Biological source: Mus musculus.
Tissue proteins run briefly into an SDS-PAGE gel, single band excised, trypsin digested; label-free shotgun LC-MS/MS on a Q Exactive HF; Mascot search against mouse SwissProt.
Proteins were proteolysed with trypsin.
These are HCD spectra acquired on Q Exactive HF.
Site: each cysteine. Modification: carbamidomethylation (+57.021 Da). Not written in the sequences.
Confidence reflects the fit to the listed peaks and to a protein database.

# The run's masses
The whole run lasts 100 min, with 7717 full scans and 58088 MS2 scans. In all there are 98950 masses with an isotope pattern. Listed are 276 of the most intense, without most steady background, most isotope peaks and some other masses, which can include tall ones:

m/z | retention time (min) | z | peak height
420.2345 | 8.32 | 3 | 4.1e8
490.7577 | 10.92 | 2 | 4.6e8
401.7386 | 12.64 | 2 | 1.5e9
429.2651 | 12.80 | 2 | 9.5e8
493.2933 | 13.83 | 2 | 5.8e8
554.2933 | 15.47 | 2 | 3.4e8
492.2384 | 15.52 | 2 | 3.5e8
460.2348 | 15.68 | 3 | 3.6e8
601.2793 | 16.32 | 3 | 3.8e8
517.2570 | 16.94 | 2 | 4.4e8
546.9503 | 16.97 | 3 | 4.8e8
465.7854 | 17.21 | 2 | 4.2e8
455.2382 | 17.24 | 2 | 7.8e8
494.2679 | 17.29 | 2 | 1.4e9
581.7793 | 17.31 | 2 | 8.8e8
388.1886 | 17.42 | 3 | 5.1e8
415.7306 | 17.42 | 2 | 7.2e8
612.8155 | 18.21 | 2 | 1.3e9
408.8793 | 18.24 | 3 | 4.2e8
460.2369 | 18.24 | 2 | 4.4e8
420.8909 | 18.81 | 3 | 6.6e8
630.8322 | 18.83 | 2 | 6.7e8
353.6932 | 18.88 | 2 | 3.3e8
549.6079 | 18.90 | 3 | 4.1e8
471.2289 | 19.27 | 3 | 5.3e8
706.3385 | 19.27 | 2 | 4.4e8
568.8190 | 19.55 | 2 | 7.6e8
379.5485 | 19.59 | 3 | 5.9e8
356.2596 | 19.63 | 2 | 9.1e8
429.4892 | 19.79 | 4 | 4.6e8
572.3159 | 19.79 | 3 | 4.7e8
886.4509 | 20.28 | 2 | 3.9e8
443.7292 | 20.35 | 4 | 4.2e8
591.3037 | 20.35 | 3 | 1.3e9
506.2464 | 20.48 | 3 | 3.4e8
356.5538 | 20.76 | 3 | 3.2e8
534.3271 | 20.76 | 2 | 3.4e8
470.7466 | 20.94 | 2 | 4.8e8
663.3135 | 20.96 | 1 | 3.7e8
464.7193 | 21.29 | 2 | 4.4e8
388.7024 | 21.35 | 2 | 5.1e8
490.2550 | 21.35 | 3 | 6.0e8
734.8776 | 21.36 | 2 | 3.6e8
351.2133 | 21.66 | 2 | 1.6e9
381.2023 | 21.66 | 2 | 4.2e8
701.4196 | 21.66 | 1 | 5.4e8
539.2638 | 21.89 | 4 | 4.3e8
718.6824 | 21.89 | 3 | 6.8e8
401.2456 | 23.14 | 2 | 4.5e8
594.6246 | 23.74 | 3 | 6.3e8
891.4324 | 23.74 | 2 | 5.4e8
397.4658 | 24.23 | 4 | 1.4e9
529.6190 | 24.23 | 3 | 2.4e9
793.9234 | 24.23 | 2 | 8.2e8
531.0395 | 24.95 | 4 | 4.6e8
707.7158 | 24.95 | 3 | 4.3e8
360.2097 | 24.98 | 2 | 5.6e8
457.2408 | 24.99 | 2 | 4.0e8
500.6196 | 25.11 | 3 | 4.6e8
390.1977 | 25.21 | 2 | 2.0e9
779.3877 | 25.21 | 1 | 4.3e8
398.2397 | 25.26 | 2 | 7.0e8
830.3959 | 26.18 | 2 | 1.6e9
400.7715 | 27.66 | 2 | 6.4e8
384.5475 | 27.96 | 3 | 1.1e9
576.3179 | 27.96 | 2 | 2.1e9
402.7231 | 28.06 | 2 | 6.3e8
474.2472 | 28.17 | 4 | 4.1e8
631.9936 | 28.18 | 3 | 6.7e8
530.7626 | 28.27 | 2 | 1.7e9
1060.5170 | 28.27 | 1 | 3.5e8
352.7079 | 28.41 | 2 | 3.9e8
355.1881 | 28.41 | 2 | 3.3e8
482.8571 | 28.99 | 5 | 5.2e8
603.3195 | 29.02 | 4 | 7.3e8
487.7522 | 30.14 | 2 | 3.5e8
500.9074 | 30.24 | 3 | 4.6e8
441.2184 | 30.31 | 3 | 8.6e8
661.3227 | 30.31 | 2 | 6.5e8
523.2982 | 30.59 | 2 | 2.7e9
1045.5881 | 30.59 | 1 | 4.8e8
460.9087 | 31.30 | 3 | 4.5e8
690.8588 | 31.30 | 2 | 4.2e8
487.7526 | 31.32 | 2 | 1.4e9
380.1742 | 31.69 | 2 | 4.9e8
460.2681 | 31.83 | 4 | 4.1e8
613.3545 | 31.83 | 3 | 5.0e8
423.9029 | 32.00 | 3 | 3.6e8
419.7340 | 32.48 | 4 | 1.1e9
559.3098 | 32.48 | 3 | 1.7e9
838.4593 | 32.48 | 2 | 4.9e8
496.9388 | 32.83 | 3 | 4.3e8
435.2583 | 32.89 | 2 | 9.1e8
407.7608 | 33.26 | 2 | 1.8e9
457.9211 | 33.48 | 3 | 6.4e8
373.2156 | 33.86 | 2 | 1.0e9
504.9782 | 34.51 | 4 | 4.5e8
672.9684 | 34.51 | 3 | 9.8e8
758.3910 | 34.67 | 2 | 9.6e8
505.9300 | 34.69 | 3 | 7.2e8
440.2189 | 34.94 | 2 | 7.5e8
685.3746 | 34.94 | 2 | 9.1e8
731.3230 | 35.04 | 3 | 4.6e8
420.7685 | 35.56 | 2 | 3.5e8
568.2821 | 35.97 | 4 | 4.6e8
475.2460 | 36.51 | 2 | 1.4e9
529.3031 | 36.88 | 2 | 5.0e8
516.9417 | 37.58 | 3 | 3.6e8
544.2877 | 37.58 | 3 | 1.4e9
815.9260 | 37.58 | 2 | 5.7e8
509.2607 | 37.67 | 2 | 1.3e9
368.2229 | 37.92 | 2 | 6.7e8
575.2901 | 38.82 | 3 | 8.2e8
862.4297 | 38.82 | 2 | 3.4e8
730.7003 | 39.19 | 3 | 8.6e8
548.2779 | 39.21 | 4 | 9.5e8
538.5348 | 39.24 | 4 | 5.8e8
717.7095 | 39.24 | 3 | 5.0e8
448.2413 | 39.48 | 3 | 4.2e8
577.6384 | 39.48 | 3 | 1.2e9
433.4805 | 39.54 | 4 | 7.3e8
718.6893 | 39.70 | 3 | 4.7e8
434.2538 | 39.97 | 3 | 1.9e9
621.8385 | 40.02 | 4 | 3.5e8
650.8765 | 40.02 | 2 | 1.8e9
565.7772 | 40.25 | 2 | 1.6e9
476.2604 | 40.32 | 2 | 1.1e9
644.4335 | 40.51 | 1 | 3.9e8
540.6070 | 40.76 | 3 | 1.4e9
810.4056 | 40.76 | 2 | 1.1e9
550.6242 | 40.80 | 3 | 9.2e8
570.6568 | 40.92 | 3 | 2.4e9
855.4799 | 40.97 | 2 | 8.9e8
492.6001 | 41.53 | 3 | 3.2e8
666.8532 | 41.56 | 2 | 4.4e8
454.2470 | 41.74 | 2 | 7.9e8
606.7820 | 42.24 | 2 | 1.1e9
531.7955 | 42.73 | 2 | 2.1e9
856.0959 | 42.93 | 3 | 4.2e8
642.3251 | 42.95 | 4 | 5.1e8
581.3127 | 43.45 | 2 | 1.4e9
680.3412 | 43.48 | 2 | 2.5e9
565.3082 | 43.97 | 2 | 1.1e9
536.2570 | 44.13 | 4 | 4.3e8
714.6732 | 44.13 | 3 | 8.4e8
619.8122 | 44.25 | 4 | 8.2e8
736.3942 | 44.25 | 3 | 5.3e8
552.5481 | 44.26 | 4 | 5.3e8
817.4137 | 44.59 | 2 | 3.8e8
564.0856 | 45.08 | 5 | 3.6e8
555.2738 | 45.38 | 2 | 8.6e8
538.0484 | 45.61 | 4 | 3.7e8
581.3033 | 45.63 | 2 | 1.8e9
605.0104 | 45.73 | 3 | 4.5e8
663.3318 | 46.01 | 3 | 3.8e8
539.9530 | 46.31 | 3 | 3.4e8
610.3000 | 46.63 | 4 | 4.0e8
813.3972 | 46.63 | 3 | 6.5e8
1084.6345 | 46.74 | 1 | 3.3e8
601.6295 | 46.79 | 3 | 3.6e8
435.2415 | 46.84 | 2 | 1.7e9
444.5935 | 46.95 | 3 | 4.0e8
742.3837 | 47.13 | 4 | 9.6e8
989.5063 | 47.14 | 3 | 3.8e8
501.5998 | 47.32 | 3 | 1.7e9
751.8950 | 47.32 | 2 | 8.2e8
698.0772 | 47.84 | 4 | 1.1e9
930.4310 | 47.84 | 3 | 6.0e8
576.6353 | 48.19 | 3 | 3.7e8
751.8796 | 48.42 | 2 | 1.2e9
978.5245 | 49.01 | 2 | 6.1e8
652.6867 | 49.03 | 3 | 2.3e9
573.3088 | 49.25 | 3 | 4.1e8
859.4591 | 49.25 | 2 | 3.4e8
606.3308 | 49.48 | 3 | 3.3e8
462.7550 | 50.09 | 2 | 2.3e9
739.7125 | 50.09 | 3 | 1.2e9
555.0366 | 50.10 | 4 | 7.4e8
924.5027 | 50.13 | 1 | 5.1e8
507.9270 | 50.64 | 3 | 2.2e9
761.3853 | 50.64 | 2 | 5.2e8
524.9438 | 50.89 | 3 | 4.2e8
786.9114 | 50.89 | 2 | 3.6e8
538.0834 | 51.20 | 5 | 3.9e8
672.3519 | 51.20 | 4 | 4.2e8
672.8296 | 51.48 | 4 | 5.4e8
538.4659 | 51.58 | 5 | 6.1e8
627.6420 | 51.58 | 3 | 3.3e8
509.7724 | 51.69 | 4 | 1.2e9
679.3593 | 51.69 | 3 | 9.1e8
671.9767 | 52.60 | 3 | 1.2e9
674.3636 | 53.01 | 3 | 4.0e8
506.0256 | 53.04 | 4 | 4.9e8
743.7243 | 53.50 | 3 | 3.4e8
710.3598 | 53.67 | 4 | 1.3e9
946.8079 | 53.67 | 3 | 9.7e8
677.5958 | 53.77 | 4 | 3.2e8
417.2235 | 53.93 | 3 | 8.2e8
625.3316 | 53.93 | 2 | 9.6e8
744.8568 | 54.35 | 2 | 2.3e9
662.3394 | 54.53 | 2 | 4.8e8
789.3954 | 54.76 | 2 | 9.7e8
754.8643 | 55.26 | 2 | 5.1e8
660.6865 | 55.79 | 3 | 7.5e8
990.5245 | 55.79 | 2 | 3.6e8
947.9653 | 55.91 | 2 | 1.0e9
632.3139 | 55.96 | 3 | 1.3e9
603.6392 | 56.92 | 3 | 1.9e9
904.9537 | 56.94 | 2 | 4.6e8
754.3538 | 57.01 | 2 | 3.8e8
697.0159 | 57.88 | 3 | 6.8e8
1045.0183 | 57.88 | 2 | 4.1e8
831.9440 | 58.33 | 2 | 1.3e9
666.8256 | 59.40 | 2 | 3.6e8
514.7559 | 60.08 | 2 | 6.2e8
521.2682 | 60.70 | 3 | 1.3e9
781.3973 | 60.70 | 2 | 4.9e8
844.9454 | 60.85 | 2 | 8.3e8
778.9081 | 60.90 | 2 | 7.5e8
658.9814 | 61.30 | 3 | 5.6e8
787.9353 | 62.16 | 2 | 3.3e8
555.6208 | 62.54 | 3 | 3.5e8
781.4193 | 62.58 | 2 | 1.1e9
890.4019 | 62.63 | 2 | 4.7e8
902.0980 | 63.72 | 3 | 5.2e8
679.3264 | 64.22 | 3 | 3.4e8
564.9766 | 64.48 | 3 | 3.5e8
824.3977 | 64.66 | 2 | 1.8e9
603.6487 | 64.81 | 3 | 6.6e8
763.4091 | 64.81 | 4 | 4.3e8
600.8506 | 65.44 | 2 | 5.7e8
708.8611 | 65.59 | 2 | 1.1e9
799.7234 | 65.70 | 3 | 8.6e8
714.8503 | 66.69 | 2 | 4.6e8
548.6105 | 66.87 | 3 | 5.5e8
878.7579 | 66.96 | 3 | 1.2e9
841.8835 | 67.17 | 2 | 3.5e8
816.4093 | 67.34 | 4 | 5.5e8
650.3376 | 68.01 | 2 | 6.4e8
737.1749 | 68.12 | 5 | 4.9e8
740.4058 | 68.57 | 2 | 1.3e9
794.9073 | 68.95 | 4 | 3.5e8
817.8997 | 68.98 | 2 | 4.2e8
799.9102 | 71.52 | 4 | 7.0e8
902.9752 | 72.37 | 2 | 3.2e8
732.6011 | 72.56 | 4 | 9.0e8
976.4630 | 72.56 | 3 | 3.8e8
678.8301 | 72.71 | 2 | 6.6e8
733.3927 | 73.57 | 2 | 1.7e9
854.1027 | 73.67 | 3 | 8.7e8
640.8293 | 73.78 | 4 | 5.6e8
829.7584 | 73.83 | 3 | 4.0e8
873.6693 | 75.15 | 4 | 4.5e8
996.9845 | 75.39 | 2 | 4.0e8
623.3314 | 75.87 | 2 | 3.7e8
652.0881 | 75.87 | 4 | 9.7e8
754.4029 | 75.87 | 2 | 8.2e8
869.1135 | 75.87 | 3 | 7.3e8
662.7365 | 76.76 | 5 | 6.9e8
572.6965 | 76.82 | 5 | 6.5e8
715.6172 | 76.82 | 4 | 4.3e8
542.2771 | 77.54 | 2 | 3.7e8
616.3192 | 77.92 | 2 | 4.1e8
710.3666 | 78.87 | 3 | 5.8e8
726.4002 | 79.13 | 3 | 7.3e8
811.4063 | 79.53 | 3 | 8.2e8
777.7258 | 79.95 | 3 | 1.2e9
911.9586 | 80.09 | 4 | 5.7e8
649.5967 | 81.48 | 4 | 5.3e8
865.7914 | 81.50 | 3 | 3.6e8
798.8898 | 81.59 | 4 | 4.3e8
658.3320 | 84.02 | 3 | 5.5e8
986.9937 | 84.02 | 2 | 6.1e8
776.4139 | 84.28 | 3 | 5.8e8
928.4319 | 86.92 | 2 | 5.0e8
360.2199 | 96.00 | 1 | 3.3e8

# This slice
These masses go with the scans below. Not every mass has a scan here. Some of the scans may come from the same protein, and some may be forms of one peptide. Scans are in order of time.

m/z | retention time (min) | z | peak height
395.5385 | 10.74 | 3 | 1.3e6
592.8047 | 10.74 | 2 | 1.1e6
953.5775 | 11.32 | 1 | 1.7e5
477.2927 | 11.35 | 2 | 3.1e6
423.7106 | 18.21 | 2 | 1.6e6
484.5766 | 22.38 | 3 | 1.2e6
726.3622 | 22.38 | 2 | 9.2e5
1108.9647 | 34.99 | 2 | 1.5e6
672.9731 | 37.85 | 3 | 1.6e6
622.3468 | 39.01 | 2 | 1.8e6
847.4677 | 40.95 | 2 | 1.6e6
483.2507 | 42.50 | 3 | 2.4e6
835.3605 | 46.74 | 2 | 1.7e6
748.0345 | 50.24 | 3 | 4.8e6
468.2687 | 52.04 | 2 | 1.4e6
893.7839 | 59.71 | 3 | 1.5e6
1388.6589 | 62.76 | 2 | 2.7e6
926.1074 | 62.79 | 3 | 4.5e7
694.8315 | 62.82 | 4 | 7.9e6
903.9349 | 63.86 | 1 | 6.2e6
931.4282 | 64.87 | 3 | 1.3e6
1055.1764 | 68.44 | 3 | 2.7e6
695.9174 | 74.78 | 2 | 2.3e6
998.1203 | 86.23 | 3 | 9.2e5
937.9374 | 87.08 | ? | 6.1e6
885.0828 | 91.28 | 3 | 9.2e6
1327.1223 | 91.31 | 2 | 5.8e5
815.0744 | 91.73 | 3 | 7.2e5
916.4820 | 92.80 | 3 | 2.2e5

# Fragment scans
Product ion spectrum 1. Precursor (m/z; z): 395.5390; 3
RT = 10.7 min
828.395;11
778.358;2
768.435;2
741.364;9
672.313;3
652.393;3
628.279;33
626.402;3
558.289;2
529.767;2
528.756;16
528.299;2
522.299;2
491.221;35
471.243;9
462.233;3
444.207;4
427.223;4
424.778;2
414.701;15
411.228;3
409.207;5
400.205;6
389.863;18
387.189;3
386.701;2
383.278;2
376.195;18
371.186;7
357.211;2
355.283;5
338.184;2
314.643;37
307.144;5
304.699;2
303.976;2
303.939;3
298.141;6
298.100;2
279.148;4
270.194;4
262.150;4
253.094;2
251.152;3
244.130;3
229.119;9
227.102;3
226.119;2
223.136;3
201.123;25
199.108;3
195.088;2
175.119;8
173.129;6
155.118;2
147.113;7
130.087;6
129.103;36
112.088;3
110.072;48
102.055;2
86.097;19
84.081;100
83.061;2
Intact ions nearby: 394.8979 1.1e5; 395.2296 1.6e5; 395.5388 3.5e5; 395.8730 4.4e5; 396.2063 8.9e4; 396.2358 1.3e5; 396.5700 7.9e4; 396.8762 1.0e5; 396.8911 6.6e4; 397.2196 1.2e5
Fragment matches:
ion	m/z
imm. K-NH3	84.081
imm. L/I	86.097
imm. H	110.072
imm. R-NH3	112.088
internal-LS-CO	173.129
y1	175.119
internal-LS	201.123
b2-H2O	226.119
b2-NH3	227.102
internal-DL	229.119
b2	244.130
internal-IH	251.152
internal-HD	253.094
y2	262.150
y5^2	314.643
internal-SIH	338.184
b3	357.211
y6^2	371.186
y3	376.195
precursor-NH3^3	389.863
y7^2	414.701
b4-NH3	427.223
b8^2	462.233
y8^2	471.243
y4	491.221
y9^2	528.756
y5	628.279
y6	741.364
y7	828.395
Ranking:
* KDLSIHDNSR, probability 99%
Protein: Protein unc-45 homolog B (Unc45b, Q8CGY6)

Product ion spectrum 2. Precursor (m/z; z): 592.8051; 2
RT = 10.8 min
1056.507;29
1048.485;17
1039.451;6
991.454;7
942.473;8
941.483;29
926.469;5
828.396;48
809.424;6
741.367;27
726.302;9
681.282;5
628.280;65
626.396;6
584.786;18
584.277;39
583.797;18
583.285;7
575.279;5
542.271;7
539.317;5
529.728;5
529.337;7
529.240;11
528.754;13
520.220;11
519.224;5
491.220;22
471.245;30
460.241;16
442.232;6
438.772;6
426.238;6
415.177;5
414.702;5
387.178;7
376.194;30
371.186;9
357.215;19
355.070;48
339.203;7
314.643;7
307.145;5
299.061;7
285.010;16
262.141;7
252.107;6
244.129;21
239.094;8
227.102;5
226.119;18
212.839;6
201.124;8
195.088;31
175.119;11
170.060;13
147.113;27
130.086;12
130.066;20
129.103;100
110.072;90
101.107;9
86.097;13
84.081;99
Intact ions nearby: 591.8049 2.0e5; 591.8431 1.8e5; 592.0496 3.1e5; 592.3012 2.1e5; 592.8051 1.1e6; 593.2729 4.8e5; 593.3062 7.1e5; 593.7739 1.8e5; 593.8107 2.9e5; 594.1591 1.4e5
Same neutral mass as scan 1, at another charge and at about the same time. Shared peaks include scan 1's y5, y5^2, y6, y6^2, y7, y7^2, y8^2 and y9^2.
Fragment matches:
ion	m/z
imm. K-NH3	84.081
imm. L/I	86.097
a1	101.107
imm. H	110.072
y1	175.119
internal-LS	201.124
b2-H2O	226.119
b2-NH3	227.102
b2	244.129
y5^2	314.643
b3-H2O	339.203
b3	357.215
y6^2	371.186
y3	376.194
y7^2	414.702
b4-H2O	426.238
y8^2	471.245
y4	491.220
y9^2	528.754
b5-H2O	539.317
precursor-H2O^2	583.797
y5	628.280
y6	741.367
y7	828.396
y8	941.483
y9	1056.507
Ranking:
* KDLSIHDNSR, probability 99%
Protein: Protein unc-45 homolog B (Unc45b, Q8CGY6)

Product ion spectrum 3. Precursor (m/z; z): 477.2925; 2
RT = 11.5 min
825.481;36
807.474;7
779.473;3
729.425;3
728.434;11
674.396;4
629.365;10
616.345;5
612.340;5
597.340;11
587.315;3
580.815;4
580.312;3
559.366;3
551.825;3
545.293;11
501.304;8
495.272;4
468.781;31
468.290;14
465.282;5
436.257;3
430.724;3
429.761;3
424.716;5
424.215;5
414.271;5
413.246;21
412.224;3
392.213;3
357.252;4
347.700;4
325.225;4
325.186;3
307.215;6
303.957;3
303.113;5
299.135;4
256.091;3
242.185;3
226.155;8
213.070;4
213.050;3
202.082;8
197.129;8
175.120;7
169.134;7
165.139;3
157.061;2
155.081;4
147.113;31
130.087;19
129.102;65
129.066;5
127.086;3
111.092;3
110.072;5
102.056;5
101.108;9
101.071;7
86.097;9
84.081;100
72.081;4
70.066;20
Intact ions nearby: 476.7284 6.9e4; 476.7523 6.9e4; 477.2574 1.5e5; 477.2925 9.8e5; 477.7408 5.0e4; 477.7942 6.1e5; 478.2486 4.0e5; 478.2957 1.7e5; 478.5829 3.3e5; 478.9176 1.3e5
Fragment matches:
ion	m/z
imm. P	70.066
imm. V	72.081
imm. K-NH3	84.081
imm. L/I	86.097
imm. Q	101.071
a1	101.108
internal-GP-CO	127.086
y1-H2O	129.102
y1-NH3	130.087
y1	147.113
internal-GP	155.081
internal-PV-CO	169.134
internal-PV	197.129
b2	226.155
y2-H2O	242.185
b3-H2O	307.215
internal-PVQ	325.186
b3	325.225
b7^2	347.700
y3	357.252
y8^2	413.246
y4	414.271
b4-NH3	436.257
precursor-H2O^2	468.290
precursor-NH3^2	468.781
y5	501.304
b6-NH3	580.312
b6	597.340
y6-NH3	612.340
y6	629.365
y7	728.434
b8	807.474
y8	825.481
Ranking:
* KPVQSGPLK, probability 99%
Protein: MICOS complex subunit Mic60 (Immt, Q8CAQ8)

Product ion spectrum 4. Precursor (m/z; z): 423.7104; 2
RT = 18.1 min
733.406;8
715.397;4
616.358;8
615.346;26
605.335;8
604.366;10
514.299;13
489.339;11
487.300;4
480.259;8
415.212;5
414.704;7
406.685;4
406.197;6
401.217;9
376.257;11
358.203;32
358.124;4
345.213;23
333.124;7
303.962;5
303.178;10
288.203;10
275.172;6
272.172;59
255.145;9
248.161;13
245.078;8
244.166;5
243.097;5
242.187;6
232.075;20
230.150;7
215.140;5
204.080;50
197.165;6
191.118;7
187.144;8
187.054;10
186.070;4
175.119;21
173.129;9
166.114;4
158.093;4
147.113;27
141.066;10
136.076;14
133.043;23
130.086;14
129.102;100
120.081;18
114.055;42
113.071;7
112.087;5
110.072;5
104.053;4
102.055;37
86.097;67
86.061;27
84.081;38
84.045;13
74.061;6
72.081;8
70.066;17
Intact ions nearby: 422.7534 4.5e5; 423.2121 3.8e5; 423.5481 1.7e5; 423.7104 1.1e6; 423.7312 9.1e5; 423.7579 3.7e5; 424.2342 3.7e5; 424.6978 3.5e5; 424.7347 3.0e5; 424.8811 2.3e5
Fragment matches:
ion	m/z
imm. P	70.066
imm. T	74.061
imm. E-H2O	84.045
imm. L/I	86.097
imm. E	102.055
imm. R-NH3	112.087
a1	133.043
y1-NH3	158.093
y1	175.119
a2	204.080
b2	232.075
y2-NH3	255.145
y2	272.172
b3	333.124
y3	401.217
precursor-H2O^2	414.704
y4	514.299
y5	615.346
Ranking:
* CATLEPR, probability 99%
Protein: Protein unc-45 homolog B (Unc45b, Q8CGY6)

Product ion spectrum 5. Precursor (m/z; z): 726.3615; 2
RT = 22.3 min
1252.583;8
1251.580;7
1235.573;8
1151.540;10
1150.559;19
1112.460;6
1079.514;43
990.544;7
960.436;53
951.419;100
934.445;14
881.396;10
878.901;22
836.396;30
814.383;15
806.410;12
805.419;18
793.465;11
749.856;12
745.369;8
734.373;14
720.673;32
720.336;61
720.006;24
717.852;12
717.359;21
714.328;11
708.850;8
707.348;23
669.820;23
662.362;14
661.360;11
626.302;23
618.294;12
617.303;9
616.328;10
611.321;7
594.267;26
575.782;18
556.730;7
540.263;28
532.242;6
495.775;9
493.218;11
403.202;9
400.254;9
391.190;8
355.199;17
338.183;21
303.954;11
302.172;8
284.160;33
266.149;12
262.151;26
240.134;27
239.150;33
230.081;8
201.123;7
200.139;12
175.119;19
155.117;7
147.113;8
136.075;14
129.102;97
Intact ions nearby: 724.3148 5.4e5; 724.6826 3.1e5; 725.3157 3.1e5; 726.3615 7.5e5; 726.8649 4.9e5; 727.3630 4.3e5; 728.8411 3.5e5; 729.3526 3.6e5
Fragment matches:
ion	m/z
y1	175.119
internal-AK	200.139
b2	201.123
b3-H2O	284.160
b3	302.172
b4-H2O	355.199
y4	493.218
y9^2	540.263
y10^2	575.782
y5	594.267
b6	616.328
y11-H2O^2	617.303
y11^2	626.302
y12^2	669.820
y6	707.348
precursor-H2O^2	717.359
precursor-NH3^2	717.852
b7	745.369
y7	836.396
y8	951.419
y9	1079.514
y10	1150.559
y11	1251.580
y11 13C	1252.583
Ranking:
* LSTAKDELTCSAR, probability 99%
Protein: Striated muscle-specific serine/threonine-protein kinase (Speg, Q62407)

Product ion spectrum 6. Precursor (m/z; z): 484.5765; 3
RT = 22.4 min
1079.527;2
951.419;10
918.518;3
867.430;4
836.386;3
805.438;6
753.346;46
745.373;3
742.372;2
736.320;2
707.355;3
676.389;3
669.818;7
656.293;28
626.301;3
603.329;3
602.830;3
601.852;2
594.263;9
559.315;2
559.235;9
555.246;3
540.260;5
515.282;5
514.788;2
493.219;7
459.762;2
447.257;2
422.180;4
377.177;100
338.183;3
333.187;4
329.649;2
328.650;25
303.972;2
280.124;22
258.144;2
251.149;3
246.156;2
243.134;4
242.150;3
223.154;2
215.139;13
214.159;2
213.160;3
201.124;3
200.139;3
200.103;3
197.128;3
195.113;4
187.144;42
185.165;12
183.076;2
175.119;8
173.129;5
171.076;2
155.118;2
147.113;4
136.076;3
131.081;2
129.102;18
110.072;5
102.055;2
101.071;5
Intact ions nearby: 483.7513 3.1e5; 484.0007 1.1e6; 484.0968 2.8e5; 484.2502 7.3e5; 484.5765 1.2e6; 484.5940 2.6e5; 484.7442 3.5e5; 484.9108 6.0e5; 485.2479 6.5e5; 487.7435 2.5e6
The same neutral mass as scan 5, at another charge and at about the same time. Recurring here: that scan's y5, y6, y7, y8, y9, y9^2, y11^2 and y12^2.
Fragment matches:
ion	m/z
imm. E	102.055
a2	173.129
y1	175.119
b2	201.124
b5-H2O^2	242.150
y2	246.156
y3	333.187
y4	493.219
y9^2	540.260
y5	594.263
y11^2	626.301
y12^2	669.818
y6	707.355
b7	745.373
y7	836.386
y8	951.419
y9	1079.527
Ranking:
* LSTAKDELTCSAR, probability 99%
Protein: Striated muscle-specific serine/threonine-protein kinase (Speg, Q62407)

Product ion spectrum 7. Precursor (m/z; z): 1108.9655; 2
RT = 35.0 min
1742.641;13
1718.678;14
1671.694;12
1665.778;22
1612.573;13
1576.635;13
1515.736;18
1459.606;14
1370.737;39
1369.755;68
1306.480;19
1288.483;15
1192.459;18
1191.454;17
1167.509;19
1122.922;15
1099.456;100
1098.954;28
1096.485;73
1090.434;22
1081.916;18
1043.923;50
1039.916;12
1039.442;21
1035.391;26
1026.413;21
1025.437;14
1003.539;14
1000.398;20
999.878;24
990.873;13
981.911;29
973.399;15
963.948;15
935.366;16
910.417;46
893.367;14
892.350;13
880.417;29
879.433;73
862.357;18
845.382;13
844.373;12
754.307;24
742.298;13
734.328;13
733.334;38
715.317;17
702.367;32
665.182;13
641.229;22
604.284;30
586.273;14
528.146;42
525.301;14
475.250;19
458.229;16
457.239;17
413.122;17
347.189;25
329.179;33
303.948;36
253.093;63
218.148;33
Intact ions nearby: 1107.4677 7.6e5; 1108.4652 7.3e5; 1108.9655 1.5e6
Fragment matches:
ion	m/z
y2	218.148
b2	253.093
y3-H2O	329.179
y3	347.189
b3	413.122
b4	528.146
b5	641.229
b6	754.307
y13^2	845.382
b7	910.417
b15^2	1000.398
b8	1039.442
b9	1167.509
b11	1459.606
Ranking:
* HDCDLLREQYEEEMEAK with a sodium ion in place of a proton (+21.982 Da); the site is not settled, probability 90%
Protein: Myosin-6 (Myh6, Q02566)

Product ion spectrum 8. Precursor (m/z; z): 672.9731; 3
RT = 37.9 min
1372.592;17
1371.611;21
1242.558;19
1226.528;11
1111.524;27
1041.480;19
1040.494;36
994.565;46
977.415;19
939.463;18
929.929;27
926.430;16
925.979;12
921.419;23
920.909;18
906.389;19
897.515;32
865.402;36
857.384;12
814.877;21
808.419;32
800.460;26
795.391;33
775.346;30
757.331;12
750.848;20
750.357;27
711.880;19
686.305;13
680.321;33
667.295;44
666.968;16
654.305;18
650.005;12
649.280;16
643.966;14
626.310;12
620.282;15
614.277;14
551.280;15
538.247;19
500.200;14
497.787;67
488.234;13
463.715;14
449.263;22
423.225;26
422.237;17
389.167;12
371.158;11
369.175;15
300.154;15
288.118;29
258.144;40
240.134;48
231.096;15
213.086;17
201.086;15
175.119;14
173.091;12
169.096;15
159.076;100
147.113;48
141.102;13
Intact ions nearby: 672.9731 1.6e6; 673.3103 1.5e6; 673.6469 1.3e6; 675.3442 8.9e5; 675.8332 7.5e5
Fragment matches:
ion	m/z
y1	147.113
b2	159.076
internal-AE-CO	173.091
internal-AE	201.086
internal-ET-H2O	213.086
internal-ET	231.096
y2-H2O	258.144
b3	288.118
b4-H2O	371.158
b4	389.167
y3	423.225
y7^2	463.715
internal-ETEK	488.234
b5-H2O	500.200
y4	538.247
y15^3	620.282
y5-H2O	649.280
precursor-H2O^3	666.968
y5	667.295
y11^2	686.305
y12^2	750.357
b7-H2O	757.331
b7	775.346
y6	795.391
y13^2	814.877
y14^2	865.402
b8	906.389
y15-H2O^2	920.909
y15-H2O^2 13C	921.419
y7	926.430
y15^2	929.929
b9	977.415
y9	1111.524
y10	1242.558
y11	1371.611
Ranking:
* SAETEKEMANMKEDFEK, probability 90%
Protein: Myosin-4 (Myh4, Q5SX39)

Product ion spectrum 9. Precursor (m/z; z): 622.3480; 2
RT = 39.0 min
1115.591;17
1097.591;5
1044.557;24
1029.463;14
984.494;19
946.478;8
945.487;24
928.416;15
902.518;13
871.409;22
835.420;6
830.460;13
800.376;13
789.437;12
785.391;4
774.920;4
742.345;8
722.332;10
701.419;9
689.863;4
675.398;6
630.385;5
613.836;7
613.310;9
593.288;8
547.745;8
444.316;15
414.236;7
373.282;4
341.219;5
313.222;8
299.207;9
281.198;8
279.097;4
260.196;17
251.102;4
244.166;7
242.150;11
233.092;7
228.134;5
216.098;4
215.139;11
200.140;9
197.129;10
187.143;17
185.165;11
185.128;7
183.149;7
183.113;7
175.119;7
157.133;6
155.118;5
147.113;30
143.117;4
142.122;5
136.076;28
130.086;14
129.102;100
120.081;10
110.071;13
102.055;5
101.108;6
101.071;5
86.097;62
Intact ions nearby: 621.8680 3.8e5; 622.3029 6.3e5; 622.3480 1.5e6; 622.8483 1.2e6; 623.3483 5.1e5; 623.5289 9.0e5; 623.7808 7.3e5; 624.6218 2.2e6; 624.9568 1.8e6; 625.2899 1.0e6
Fragment matches:
ion	m/z
imm. L/I	86.097
a1	101.108
imm. E	102.055
y1-H2O	129.102
y1-NH3	130.086
y1	147.113
internal-AL-CO	157.133
b2-NH3	183.113
internal-AL	185.128
b2	200.140
y2	260.196
b3-H2O	281.198
b3	299.207
y3	373.282
b4	414.236
y4	444.316
precursor-NH3^2	613.836
y6	630.385
y7	701.419
b8	800.376
y8	830.460
b9	871.409
y9	945.487
b10	984.494
y10	1044.557
b11	1097.591
y11	1115.591
Ranking:
* KAVDEAADALLK, probability 99%
Protein: MICOS complex subunit Mic60 (Immt, Q8CAQ8)
Probably co-isolated: LTTGEEYQFR (2+), giving y1 175.119, b2 215.139, y4 613.310, y5 742.345, y7 928.416, y8 1029.463

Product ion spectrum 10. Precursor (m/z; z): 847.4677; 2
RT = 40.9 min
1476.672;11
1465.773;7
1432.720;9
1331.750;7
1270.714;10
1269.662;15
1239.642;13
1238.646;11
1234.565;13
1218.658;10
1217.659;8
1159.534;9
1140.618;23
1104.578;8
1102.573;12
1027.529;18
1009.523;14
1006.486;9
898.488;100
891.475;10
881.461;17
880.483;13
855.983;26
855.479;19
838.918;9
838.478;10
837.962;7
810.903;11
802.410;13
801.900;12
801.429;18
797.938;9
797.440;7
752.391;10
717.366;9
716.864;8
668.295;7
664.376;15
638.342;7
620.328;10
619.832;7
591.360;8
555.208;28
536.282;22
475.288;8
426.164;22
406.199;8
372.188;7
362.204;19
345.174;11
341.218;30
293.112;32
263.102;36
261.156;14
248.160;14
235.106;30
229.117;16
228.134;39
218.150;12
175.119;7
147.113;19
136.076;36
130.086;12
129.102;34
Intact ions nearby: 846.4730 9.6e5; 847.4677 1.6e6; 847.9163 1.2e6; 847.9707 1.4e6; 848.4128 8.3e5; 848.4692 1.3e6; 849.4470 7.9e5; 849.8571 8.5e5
Fragment matches:
ion	m/z
y1-H2O	129.102
y1-NH3	130.086
y1	147.113
b2	228.134
b3	341.218
y3-NH3	372.188
b5	591.360
y11^2	620.328
precursor-H2O^2	837.962
y10	1102.573
y11	1239.642
Ranking:
* LNLLHSQNTGLLNQK via the M+1 peak, probability 70%
Protein: Myosin-7B (Myh7b, A2AQP0), if the peptide is right

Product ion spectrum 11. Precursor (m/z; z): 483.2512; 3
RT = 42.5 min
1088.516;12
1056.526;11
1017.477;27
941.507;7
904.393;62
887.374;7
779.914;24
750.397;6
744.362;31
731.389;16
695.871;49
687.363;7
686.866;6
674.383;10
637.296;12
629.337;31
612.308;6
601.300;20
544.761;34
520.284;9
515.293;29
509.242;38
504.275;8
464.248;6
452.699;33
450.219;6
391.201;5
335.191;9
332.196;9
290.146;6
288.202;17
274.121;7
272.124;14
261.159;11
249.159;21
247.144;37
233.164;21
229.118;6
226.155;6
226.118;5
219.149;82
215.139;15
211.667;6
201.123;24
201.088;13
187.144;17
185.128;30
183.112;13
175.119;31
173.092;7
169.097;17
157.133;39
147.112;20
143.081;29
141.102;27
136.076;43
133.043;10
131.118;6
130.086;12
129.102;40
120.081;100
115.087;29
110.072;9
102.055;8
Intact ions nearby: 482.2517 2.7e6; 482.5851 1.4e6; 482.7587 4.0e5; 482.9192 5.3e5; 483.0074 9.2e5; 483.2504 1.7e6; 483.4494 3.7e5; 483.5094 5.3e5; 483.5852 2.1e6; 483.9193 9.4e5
Fragment matches:
ion	m/z
imm. F	120.081
imm. C(cam)	133.043
internal-LA-CO	157.133
y1	175.119
internal-LA	185.128
a2	219.149
internal-PK	226.155
internal-FL-CO	233.164
b2	247.144
internal-FL	261.159
internal-LC	274.121
y2	290.146
internal-FLA	332.196
y7^2	452.699
y8^2	509.242
y4	515.293
y9^2	544.761
y10^2	601.300
y5-NH3	612.308
y5	629.337
y6	744.362
y7-NH3	887.374
y7	904.393
y8	1017.477
y9	1088.516
Ranking:
* VFLALCDNPKDR, probability 99%
Protein: Protein unc-45 homolog B (Unc45b, Q8CGY6)

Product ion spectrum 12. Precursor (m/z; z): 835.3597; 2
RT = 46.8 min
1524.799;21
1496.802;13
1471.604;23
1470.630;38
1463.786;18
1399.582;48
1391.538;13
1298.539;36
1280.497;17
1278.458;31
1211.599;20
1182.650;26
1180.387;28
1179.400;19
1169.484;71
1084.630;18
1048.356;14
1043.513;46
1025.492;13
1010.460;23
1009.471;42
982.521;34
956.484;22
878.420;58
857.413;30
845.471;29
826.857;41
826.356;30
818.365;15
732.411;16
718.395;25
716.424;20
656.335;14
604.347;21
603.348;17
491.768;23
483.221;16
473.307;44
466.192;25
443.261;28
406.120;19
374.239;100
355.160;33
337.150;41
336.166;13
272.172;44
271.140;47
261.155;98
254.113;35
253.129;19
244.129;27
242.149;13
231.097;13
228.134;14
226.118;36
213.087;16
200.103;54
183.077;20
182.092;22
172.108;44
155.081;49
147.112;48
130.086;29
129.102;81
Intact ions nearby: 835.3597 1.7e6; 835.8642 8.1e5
Fragment matches:
ion	m/z
y1-H2O	129.102
y1-NH3	130.086
y1	147.112
a2	172.108
b2-H2O	182.092
b2-NH3	183.077
b2	200.103
internal-TE-H2O	213.087
internal-LN	228.134
internal-TE	231.097
y2-NH3	244.129
b3-H2O	253.129
b3-NH3	254.113
y2	261.155
b3	271.140
b4-NH3	355.160
y3	374.239
internal-MCN	406.120
y4	473.307
b5-H2O	483.221
y5	604.347
y6	718.395
precursor-H2O^2	826.356
precursor-H2O^2 13C	826.857
y7	878.420
y8	1009.471
b9-H2O	1048.356
y9	1169.484
b10-H2O	1179.400
b10-NH3	1180.387
y10	1298.539
y11	1399.582
y12	1470.630
Ranking:
* QAATECMCNMVLNK, probability 99%
Protein: Protein unc-45 homolog B (Unc45b, Q8CGY6)

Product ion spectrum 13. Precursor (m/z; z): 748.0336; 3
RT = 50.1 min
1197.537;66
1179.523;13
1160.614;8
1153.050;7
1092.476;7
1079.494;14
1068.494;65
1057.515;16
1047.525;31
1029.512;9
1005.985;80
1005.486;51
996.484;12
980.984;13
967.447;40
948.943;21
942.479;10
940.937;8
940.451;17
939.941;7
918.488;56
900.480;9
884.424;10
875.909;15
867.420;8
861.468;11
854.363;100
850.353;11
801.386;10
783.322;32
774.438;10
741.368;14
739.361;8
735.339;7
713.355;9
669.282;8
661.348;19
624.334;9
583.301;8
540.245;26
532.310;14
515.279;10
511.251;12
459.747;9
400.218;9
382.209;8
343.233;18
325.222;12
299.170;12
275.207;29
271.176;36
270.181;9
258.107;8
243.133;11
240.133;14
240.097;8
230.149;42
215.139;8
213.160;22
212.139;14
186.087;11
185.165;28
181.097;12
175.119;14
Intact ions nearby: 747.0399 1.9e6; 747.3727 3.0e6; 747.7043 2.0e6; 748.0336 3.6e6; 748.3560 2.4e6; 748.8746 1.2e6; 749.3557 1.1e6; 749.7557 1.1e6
Fragment matches: no assignments
Ranking: no peptide assigned

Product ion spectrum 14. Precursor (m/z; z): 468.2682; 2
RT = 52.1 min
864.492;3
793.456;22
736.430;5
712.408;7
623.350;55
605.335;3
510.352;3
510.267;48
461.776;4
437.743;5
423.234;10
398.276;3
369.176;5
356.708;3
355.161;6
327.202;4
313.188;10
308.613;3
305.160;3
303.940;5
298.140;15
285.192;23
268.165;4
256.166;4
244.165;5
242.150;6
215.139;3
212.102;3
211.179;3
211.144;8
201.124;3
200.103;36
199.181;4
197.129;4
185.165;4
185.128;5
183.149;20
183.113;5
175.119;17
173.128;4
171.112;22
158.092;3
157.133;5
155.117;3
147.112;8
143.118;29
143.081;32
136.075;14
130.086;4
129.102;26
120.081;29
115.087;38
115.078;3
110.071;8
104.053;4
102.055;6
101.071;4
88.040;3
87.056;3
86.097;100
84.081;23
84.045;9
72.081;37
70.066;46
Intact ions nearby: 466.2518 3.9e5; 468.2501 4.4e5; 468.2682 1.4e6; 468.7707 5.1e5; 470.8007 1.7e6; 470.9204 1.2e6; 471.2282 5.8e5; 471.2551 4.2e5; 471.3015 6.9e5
Fragment matches:
ion	m/z
imm. L/I	86.097
a2	115.087
imm. F	120.081
b2	143.081
internal-GL-CO	143.118
y1-NH3	158.092
internal-GL	171.112
internal-LS-CO	173.128
y1	175.119
internal-LS-H2O	183.113
b3	200.103
internal-LS	201.124
internal-AGL	242.150
a4	285.192
y2-NH3	305.160
b4	313.188
y3	423.234
y4	510.267
y5-H2O	605.335
y5	623.350
y6	736.430
y7	793.456
y8	864.492
Ranking:
* AAGLLSTFR, probability 99%
Protein: Collagen alpha-1(XV) chain (Col15a1, O35206)

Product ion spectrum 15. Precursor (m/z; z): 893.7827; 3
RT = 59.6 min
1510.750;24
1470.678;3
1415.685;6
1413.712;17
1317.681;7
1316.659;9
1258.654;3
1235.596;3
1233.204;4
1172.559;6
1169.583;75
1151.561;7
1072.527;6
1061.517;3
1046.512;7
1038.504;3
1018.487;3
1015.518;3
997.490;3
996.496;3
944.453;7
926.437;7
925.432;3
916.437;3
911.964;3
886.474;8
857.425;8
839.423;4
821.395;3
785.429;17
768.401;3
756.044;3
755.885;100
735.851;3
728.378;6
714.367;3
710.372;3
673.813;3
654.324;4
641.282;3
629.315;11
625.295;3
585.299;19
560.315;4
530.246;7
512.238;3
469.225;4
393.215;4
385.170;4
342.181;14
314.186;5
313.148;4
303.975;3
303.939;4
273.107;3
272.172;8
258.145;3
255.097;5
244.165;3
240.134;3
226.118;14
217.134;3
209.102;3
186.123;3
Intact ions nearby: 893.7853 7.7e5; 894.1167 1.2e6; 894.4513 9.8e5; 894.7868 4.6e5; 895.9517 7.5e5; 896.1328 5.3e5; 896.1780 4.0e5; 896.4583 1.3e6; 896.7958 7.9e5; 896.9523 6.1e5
Fragment matches:
ion	m/z
internal-PQ	226.118
internal-EK-H2O	240.134
b2-H2O	255.097
internal-EK	258.145
b2	273.107
internal-SPQ	313.148
internal-PPF	342.181
internal-PGET	385.170
y7^2	393.215
b4-H2O	512.238
b4	530.246
y5	560.315
b10^2	585.299
b11-NH3^2	625.295
b5	629.315
b6-H2O	710.372
b6	728.378
b13^2	755.885
y7-NH3	768.401
y7	785.429
b7-H2O	839.423
b7	857.425
y8	886.474
y17^2	911.964
b8-H2O	926.437
b8	944.453
b18^2	996.496
y9-H2O	997.490
y9	1015.518
y10	1072.527
b10-H2O	1151.561
b10	1169.583
y12	1316.659
y13	1413.712
b13	1510.750
Ranking:
* [+42.0106]-TEKEVVESPQPPFPGETPQSGLQR, probability 99%
Protein: SH3 and cysteine-rich domain-containing protein 3 (Stac3, Q8BZ71)

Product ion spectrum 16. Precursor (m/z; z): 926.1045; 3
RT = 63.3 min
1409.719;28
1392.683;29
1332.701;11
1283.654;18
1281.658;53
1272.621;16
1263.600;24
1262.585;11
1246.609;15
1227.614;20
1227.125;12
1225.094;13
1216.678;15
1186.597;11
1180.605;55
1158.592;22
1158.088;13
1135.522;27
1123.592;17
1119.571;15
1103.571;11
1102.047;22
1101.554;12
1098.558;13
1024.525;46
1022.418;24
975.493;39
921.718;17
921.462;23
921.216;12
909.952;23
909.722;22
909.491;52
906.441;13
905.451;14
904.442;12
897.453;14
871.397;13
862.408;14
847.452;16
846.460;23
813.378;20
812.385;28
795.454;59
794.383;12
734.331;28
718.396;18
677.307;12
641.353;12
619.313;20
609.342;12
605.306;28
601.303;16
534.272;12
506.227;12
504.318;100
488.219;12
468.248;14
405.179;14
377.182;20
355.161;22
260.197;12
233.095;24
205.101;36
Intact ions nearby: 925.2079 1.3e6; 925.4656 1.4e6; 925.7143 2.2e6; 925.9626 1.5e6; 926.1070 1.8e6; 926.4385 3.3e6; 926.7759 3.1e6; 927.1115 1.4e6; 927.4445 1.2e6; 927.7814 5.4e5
Fragment matches:
ion	m/z
a2	205.101
b2	233.095
y2	260.197
internal-PSGY	405.179
y4	504.318
internal-PSGYT	506.227
internal-PSGYTL	619.313
y7	795.454
y8	909.491
y9	1024.525
y10	1123.592
y11	1180.605
y23-H2O^2	1263.600
y23^2	1272.621
y12	1281.658
y13-NH3	1392.683
y13	1409.719
Ranking:
* MTPSGYTLDQCIQTGVDNPGHPFIK, probability 90%
Protein: Creatine kinase S-type, mitochondrial (Ckmt2, Q6P8J7)

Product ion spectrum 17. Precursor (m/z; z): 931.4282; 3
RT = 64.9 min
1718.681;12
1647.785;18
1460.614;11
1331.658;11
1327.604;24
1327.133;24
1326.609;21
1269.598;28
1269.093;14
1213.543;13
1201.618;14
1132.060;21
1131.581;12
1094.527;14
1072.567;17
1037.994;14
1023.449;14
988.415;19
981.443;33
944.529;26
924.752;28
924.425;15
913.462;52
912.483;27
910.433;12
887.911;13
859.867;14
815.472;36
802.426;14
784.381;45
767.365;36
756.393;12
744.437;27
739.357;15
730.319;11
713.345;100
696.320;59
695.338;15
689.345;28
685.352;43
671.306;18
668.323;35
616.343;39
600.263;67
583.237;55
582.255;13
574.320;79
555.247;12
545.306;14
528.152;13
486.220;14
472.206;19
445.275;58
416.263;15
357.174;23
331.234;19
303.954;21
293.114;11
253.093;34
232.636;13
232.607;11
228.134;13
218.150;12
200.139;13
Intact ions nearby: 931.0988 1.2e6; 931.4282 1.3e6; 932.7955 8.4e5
Fragment matches:
ion	m/z
b2	253.093
y3	416.263
b4	528.152
y4	545.306
y5	616.343
b11^2	730.319
y6	744.437
y7	815.472
Ranking:
* HDCDLLREQYEEEMEAKAELQR, probability 90%
Protein: Myosin-6 (Myh6, Q02566)

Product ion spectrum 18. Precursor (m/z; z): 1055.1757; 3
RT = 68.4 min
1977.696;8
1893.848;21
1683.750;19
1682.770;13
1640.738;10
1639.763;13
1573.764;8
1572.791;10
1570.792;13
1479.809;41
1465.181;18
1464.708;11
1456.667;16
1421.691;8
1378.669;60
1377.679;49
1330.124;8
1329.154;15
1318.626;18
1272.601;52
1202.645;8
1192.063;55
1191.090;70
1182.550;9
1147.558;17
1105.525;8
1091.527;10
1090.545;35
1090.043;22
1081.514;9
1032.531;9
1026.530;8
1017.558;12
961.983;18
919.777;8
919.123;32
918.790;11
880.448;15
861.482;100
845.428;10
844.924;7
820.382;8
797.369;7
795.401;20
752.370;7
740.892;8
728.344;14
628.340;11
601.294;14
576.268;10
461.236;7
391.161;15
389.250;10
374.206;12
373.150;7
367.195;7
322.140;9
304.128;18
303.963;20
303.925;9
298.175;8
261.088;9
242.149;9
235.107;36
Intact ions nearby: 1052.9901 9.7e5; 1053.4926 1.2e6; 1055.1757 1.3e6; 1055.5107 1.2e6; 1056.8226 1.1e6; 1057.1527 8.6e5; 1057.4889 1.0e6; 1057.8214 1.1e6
Fragment matches:
ion	m/z
b2	235.107
internal-SPL	298.175
b3-H2O	304.128
b3	322.140
y6-NH3^2	374.206
y3	389.250
b4-H2O	391.161
internal-SPLY	461.236
internal-PLYSD	576.268
b6-H2O	601.294
y14^2	795.401
y15^2	844.924
y15^2 13C	845.428
y7	861.482
y16^2	880.448
y17^2	961.983
y19-NH3^2	1081.514
y19^2	1090.043
y9	1090.545
y20^2	1147.558
y21-NH3^2	1182.550
y21^2	1191.090
y22^2	1272.601
y23^2	1329.154
y24^2	1377.679
y26^2	1464.708
y14-NH3	1572.791
Ranking:
* AYSSPLYSDQQYAVSAANRNDPVFETLR via the M+1 peak, probability 99%
Protein: SH3 and cysteine-rich domain-containing protein 3 (Stac3, Q8BZ71)

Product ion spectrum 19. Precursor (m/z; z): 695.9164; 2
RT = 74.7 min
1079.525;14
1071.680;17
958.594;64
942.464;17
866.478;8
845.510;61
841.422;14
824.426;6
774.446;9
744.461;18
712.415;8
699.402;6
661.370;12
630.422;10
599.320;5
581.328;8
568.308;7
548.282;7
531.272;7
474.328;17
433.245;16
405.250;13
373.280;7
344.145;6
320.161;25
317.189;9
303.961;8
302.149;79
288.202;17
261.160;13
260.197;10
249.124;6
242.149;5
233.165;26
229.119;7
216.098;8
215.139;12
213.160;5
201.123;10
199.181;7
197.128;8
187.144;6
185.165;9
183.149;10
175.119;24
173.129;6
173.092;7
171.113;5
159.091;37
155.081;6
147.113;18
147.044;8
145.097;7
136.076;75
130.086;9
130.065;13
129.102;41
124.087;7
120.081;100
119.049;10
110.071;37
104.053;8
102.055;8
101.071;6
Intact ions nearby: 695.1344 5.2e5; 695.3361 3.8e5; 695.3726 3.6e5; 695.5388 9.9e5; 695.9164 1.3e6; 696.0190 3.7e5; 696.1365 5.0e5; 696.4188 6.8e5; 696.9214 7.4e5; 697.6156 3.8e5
Fragment matches:
ion	m/z
imm. F	120.081
y1-H2O	129.102
y1-NH3	130.086
a2	145.097
y1	147.113
b2-H2O	155.081
b2	173.092
internal-VT-CO	173.129
internal-IT-CO	187.144
internal-IT-H2O	197.128
internal-VT	201.123
internal-IT	215.139
internal-TN	216.098
internal-FI-CO	233.165
internal-TF	249.124
y2	260.197
internal-FI	261.160
b3-H2O	302.149
b3	320.161
y3	373.280
a4	405.250
b4	433.245
y4	474.328
y6	630.422
y7	744.461
y8	845.510
y9	958.594
y10	1071.680
Ranking:
* ATFIITNGVTLLK, probability 99%
Protein: Protein unc-45 homolog B (Unc45b, Q8CGY6)

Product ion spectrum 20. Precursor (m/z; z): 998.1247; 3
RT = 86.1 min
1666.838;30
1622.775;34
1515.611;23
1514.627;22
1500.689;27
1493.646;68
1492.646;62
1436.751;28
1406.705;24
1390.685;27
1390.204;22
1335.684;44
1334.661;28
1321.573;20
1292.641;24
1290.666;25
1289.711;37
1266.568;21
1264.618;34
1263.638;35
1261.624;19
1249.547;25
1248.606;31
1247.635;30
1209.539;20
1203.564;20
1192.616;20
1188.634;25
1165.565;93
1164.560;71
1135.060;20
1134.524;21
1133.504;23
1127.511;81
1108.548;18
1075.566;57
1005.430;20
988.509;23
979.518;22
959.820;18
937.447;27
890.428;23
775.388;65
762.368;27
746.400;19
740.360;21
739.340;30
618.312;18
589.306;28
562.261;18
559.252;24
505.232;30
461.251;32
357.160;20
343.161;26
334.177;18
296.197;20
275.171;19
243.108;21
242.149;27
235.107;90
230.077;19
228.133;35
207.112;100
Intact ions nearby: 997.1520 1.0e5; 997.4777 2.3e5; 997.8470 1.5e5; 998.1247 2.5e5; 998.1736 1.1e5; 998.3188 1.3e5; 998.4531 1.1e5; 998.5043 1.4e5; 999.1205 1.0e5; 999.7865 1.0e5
Fragment matches:
ion	m/z
a2	207.112
b2	235.107
y2	275.171
internal-PVV	296.197
b3	334.177
y3	461.251
b5-NH3	559.252
y5	589.306
b6	739.340
y6	775.388
y8	1005.430
y19^2	1127.511
y9	1133.504
y22-NH3^2	1321.573
y12	1492.646
y12 13C	1493.646
b13	1500.689
Ranking:
* SFVQNYPVVSIEDPFDQDDWGAWQK, carrying a sodium ion in place of a proton (+21.982 Da) at an undetermined site, probability 40%
Protein: Alpha-enolase (Eno1, P17182), if the peptide is right

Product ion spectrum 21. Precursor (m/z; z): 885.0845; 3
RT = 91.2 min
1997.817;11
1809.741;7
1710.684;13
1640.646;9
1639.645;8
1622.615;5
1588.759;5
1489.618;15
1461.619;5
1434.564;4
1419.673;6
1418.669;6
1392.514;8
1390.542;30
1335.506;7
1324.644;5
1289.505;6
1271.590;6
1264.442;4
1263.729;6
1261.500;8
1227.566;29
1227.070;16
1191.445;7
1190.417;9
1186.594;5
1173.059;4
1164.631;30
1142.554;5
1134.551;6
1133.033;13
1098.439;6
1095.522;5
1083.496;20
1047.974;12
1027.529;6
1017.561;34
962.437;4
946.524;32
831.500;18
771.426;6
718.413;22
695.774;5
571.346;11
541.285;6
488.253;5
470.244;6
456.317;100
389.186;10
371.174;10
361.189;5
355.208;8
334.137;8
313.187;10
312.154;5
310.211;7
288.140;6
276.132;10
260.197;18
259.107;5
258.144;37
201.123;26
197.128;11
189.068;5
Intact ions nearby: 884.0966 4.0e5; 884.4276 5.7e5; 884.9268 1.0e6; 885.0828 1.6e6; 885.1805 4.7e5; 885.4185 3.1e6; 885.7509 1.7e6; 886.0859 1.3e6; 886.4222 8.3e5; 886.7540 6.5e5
Fragment matches:
ion	m/z
internal-GM	189.068
internal-PV	197.128
b2	201.123
b3	258.144
y2	260.197
internal-PVI	310.211
internal-DPV	312.154
internal-FAD	334.137
a4	361.189
b4-H2O	371.174
b4	389.186
y4	456.317
b5-H2O	470.244
b5	488.253
b6-H2O	541.285
y5	571.346
y6	718.413
y7	831.500
y8	946.524
y9	1017.561
y18^2	1047.974
y19^2	1083.496
b11	1098.439
y20^2	1133.033
y10	1164.631
y22^2	1227.070
y22^2 13C	1227.566
b12	1261.500
b13	1390.542
a14	1461.619
b14	1489.618
Ranking:
* TVGMVAGDEESYEVFADLFDPVIK with a sodium ion in place of a proton (+21.982 Da) (unlocalised), probability 90%
Protein: Creatine kinase S-type, mitochondrial (Ckmt2, Q6P8J7)

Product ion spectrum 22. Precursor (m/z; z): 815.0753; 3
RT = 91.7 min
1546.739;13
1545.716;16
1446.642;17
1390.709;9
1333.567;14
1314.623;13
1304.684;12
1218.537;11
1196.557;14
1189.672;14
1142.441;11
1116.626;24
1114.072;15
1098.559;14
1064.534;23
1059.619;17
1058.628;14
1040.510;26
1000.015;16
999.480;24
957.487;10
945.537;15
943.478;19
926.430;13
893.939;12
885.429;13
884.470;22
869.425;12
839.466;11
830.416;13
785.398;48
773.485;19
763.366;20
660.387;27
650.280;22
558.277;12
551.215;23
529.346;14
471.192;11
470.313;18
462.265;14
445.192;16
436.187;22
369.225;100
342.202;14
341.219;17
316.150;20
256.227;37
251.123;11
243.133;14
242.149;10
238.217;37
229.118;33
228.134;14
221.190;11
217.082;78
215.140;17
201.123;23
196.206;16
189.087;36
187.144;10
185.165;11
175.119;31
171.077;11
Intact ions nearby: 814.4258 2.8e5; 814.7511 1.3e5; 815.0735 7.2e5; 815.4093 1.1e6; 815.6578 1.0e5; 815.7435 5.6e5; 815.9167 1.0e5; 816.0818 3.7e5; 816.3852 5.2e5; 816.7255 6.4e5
Fragment matches:
ion	m/z
a2	189.087
b2	217.082
b3	316.150
internal-LVQ	341.219
internal-VEL	342.202
y3	436.187
b4	445.192
y4	551.215
b5	558.277
y5	650.280
y6	763.366
b7	785.398
y15-NH3^2	885.429
y15^2	893.939
y7	926.430
y16^2	943.478
y17^2	1000.015
y18^2	1064.534
y19^2	1114.072
y10	1196.557
b12	1304.684
y11	1333.567
y12	1446.642
y13	1545.716
Ranking:
* SEVELVQIVIDGVNYLVDCEK and a sodium ion in place of a proton (+21.982 Da), position not fixed by the fragments, probability 90%
Protein: Creatine kinase S-type, mitochondrial (Ckmt2, Q6P8J7)

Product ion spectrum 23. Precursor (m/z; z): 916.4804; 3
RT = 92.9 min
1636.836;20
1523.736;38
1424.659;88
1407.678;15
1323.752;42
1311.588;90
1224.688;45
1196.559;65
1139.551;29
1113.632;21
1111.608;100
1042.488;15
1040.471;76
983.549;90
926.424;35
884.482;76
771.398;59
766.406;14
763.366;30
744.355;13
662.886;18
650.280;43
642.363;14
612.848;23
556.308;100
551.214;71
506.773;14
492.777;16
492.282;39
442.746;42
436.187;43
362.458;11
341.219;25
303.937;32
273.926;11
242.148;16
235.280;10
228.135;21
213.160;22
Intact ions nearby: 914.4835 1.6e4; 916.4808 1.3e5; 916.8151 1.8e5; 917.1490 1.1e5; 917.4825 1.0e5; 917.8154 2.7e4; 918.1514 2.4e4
Against scan 22, the neutral mass is about 304.22 Da heavier. Recurring here: scan 22's y3, y4, y5, y6, y7 and y10.
Fragment matches:
ion	m/z
internal-LV	213.160
internal-VQ	228.135
internal-QI	242.148
internal-LVQ	341.219
y3	436.187
b8^2	442.746
b9^2	492.282
y4	551.214
b10^2	556.308
b11^2	612.848
b6	642.363
y5	650.280
y6	763.366
b7	771.398
b8	884.482
y7	926.424
b9	983.549
y8	1040.471
b10	1111.608
y9	1139.551
y10	1196.559
b11	1224.688
y11	1311.588
b12	1323.752
y12	1424.659
y13	1523.736
y14	1636.836
Ranking:
* IGRSEVELVQIVIDGVNYLVDCEK, probability 99%
Protein: Creatine kinase S-type, mitochondrial (Ckmt2, Q6P8J7)

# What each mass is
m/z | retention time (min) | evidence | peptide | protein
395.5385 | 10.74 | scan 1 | KDLSIHDNSR | Unc45b
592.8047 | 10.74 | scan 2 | KDLSIHDNSR | Unc45b
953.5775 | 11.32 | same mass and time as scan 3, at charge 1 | KPVQSGPLK | Immt
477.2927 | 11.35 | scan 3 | KPVQSGPLK | Immt
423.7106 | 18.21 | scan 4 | CATLEPR | Unc45b
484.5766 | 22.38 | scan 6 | LSTAKDELTCSAR | Speg
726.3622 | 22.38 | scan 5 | LSTAKDELTCSAR | Speg
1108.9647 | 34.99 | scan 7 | HDCDLLREQYEEEMEAK and a sodium ion in place of a proton (+21.982 Da), position not fixed by the fragments | Myh6
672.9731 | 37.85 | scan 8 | SAETEKEMANMKEDFEK | Myh4
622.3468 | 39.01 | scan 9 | KAVDEAADALLK | Immt
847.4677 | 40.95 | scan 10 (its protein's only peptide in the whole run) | LNLLHSQNTGLLNQK via the M+1 peak (uncertain) | Myh7b, if the peptide is right (rests on one peptide)
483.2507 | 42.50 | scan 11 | VFLALCDNPKDR | Unc45b
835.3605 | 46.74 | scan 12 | QAATECMCNMVLNK | Unc45b
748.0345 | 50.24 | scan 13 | unlabelled | -
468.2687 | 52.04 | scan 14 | AAGLLSTFR | Col15a1
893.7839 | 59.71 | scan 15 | [+42.0106]-TEKEVVESPQPPFPGETPQSGLQR | Stac3
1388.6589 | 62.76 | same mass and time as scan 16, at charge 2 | MTPSGYTLDQCIQTGVDNPGHPFIK | Ckmt2
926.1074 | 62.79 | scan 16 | MTPSGYTLDQCIQTGVDNPGHPFIK | Ckmt2
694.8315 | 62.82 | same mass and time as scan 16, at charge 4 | MTPSGYTLDQCIQTGVDNPGHPFIK | Ckmt2
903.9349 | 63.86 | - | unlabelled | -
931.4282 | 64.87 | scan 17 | HDCDLLREQYEEEMEAKAELQR | Myh6
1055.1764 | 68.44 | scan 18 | AYSSPLYSDQQYAVSAANRNDPVFETLR via the M+1 peak | Stac3
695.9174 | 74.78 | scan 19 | ATFIITNGVTLLK | Unc45b
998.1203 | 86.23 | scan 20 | SFVQNYPVVSIEDPFDQDDWGAWQK with a sodium ion in place of a proton (+21.982 Da) (unlocalised) (only a guess) | Eno1, if the peptide is right
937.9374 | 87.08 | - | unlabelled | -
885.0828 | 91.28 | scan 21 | TVGMVAGDEESYEVFADLFDPVIK, carrying a sodium ion in place of a proton (+21.982 Da) at an undetermined site | Ckmt2
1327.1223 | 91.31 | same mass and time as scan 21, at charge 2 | TVGMVAGDEESYEVFADLFDPVIK and a sodium ion in place of a proton (+21.982 Da), position not fixed by the fragments | Ckmt2
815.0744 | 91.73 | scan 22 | SEVELVQIVIDGVNYLVDCEK with a sodium ion in place of a proton (+21.982 Da); the site is not settled | Ckmt2
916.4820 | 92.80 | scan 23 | IGRSEVELVQIVIDGVNYLVDCEK | Ckmt2

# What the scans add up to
- Scans 1, 2, 4, 11, 12 and 19: 5 peptides of Protein unc-45 homolog B (Unc45b, Q8CGY6). These scans cover residues 103-109, 310-319, 455-467, 656-667 and 779-792 of its 931 residues.
- Scans 3 and 9: 2 peptides of MICOS complex subunit Mic60 (Immt, Q8CAQ8). These scans cover residues 102-110 and 285-296 of its 757 residues.
- Scans 7 and 17: 2 peptides of Myosin-6 (Myh6, Q02566). These scans cover residues 1340-1361 of its 1938 residues.
- Scans 15 and 18: 2 peptides of SH3 and cysteine-rich domain-containing protein 3 (Stac3, Q8BZ71). These scans cover residues 2-25 and 150-177 of its 360 residues.
- Scans 16, 21, 22 and 23: 4 peptides of Creatine kinase S-type, mitochondrial (Ckmt2, Q6P8J7). These scans cover residues 80-128 and 376-399 of its 419 residues.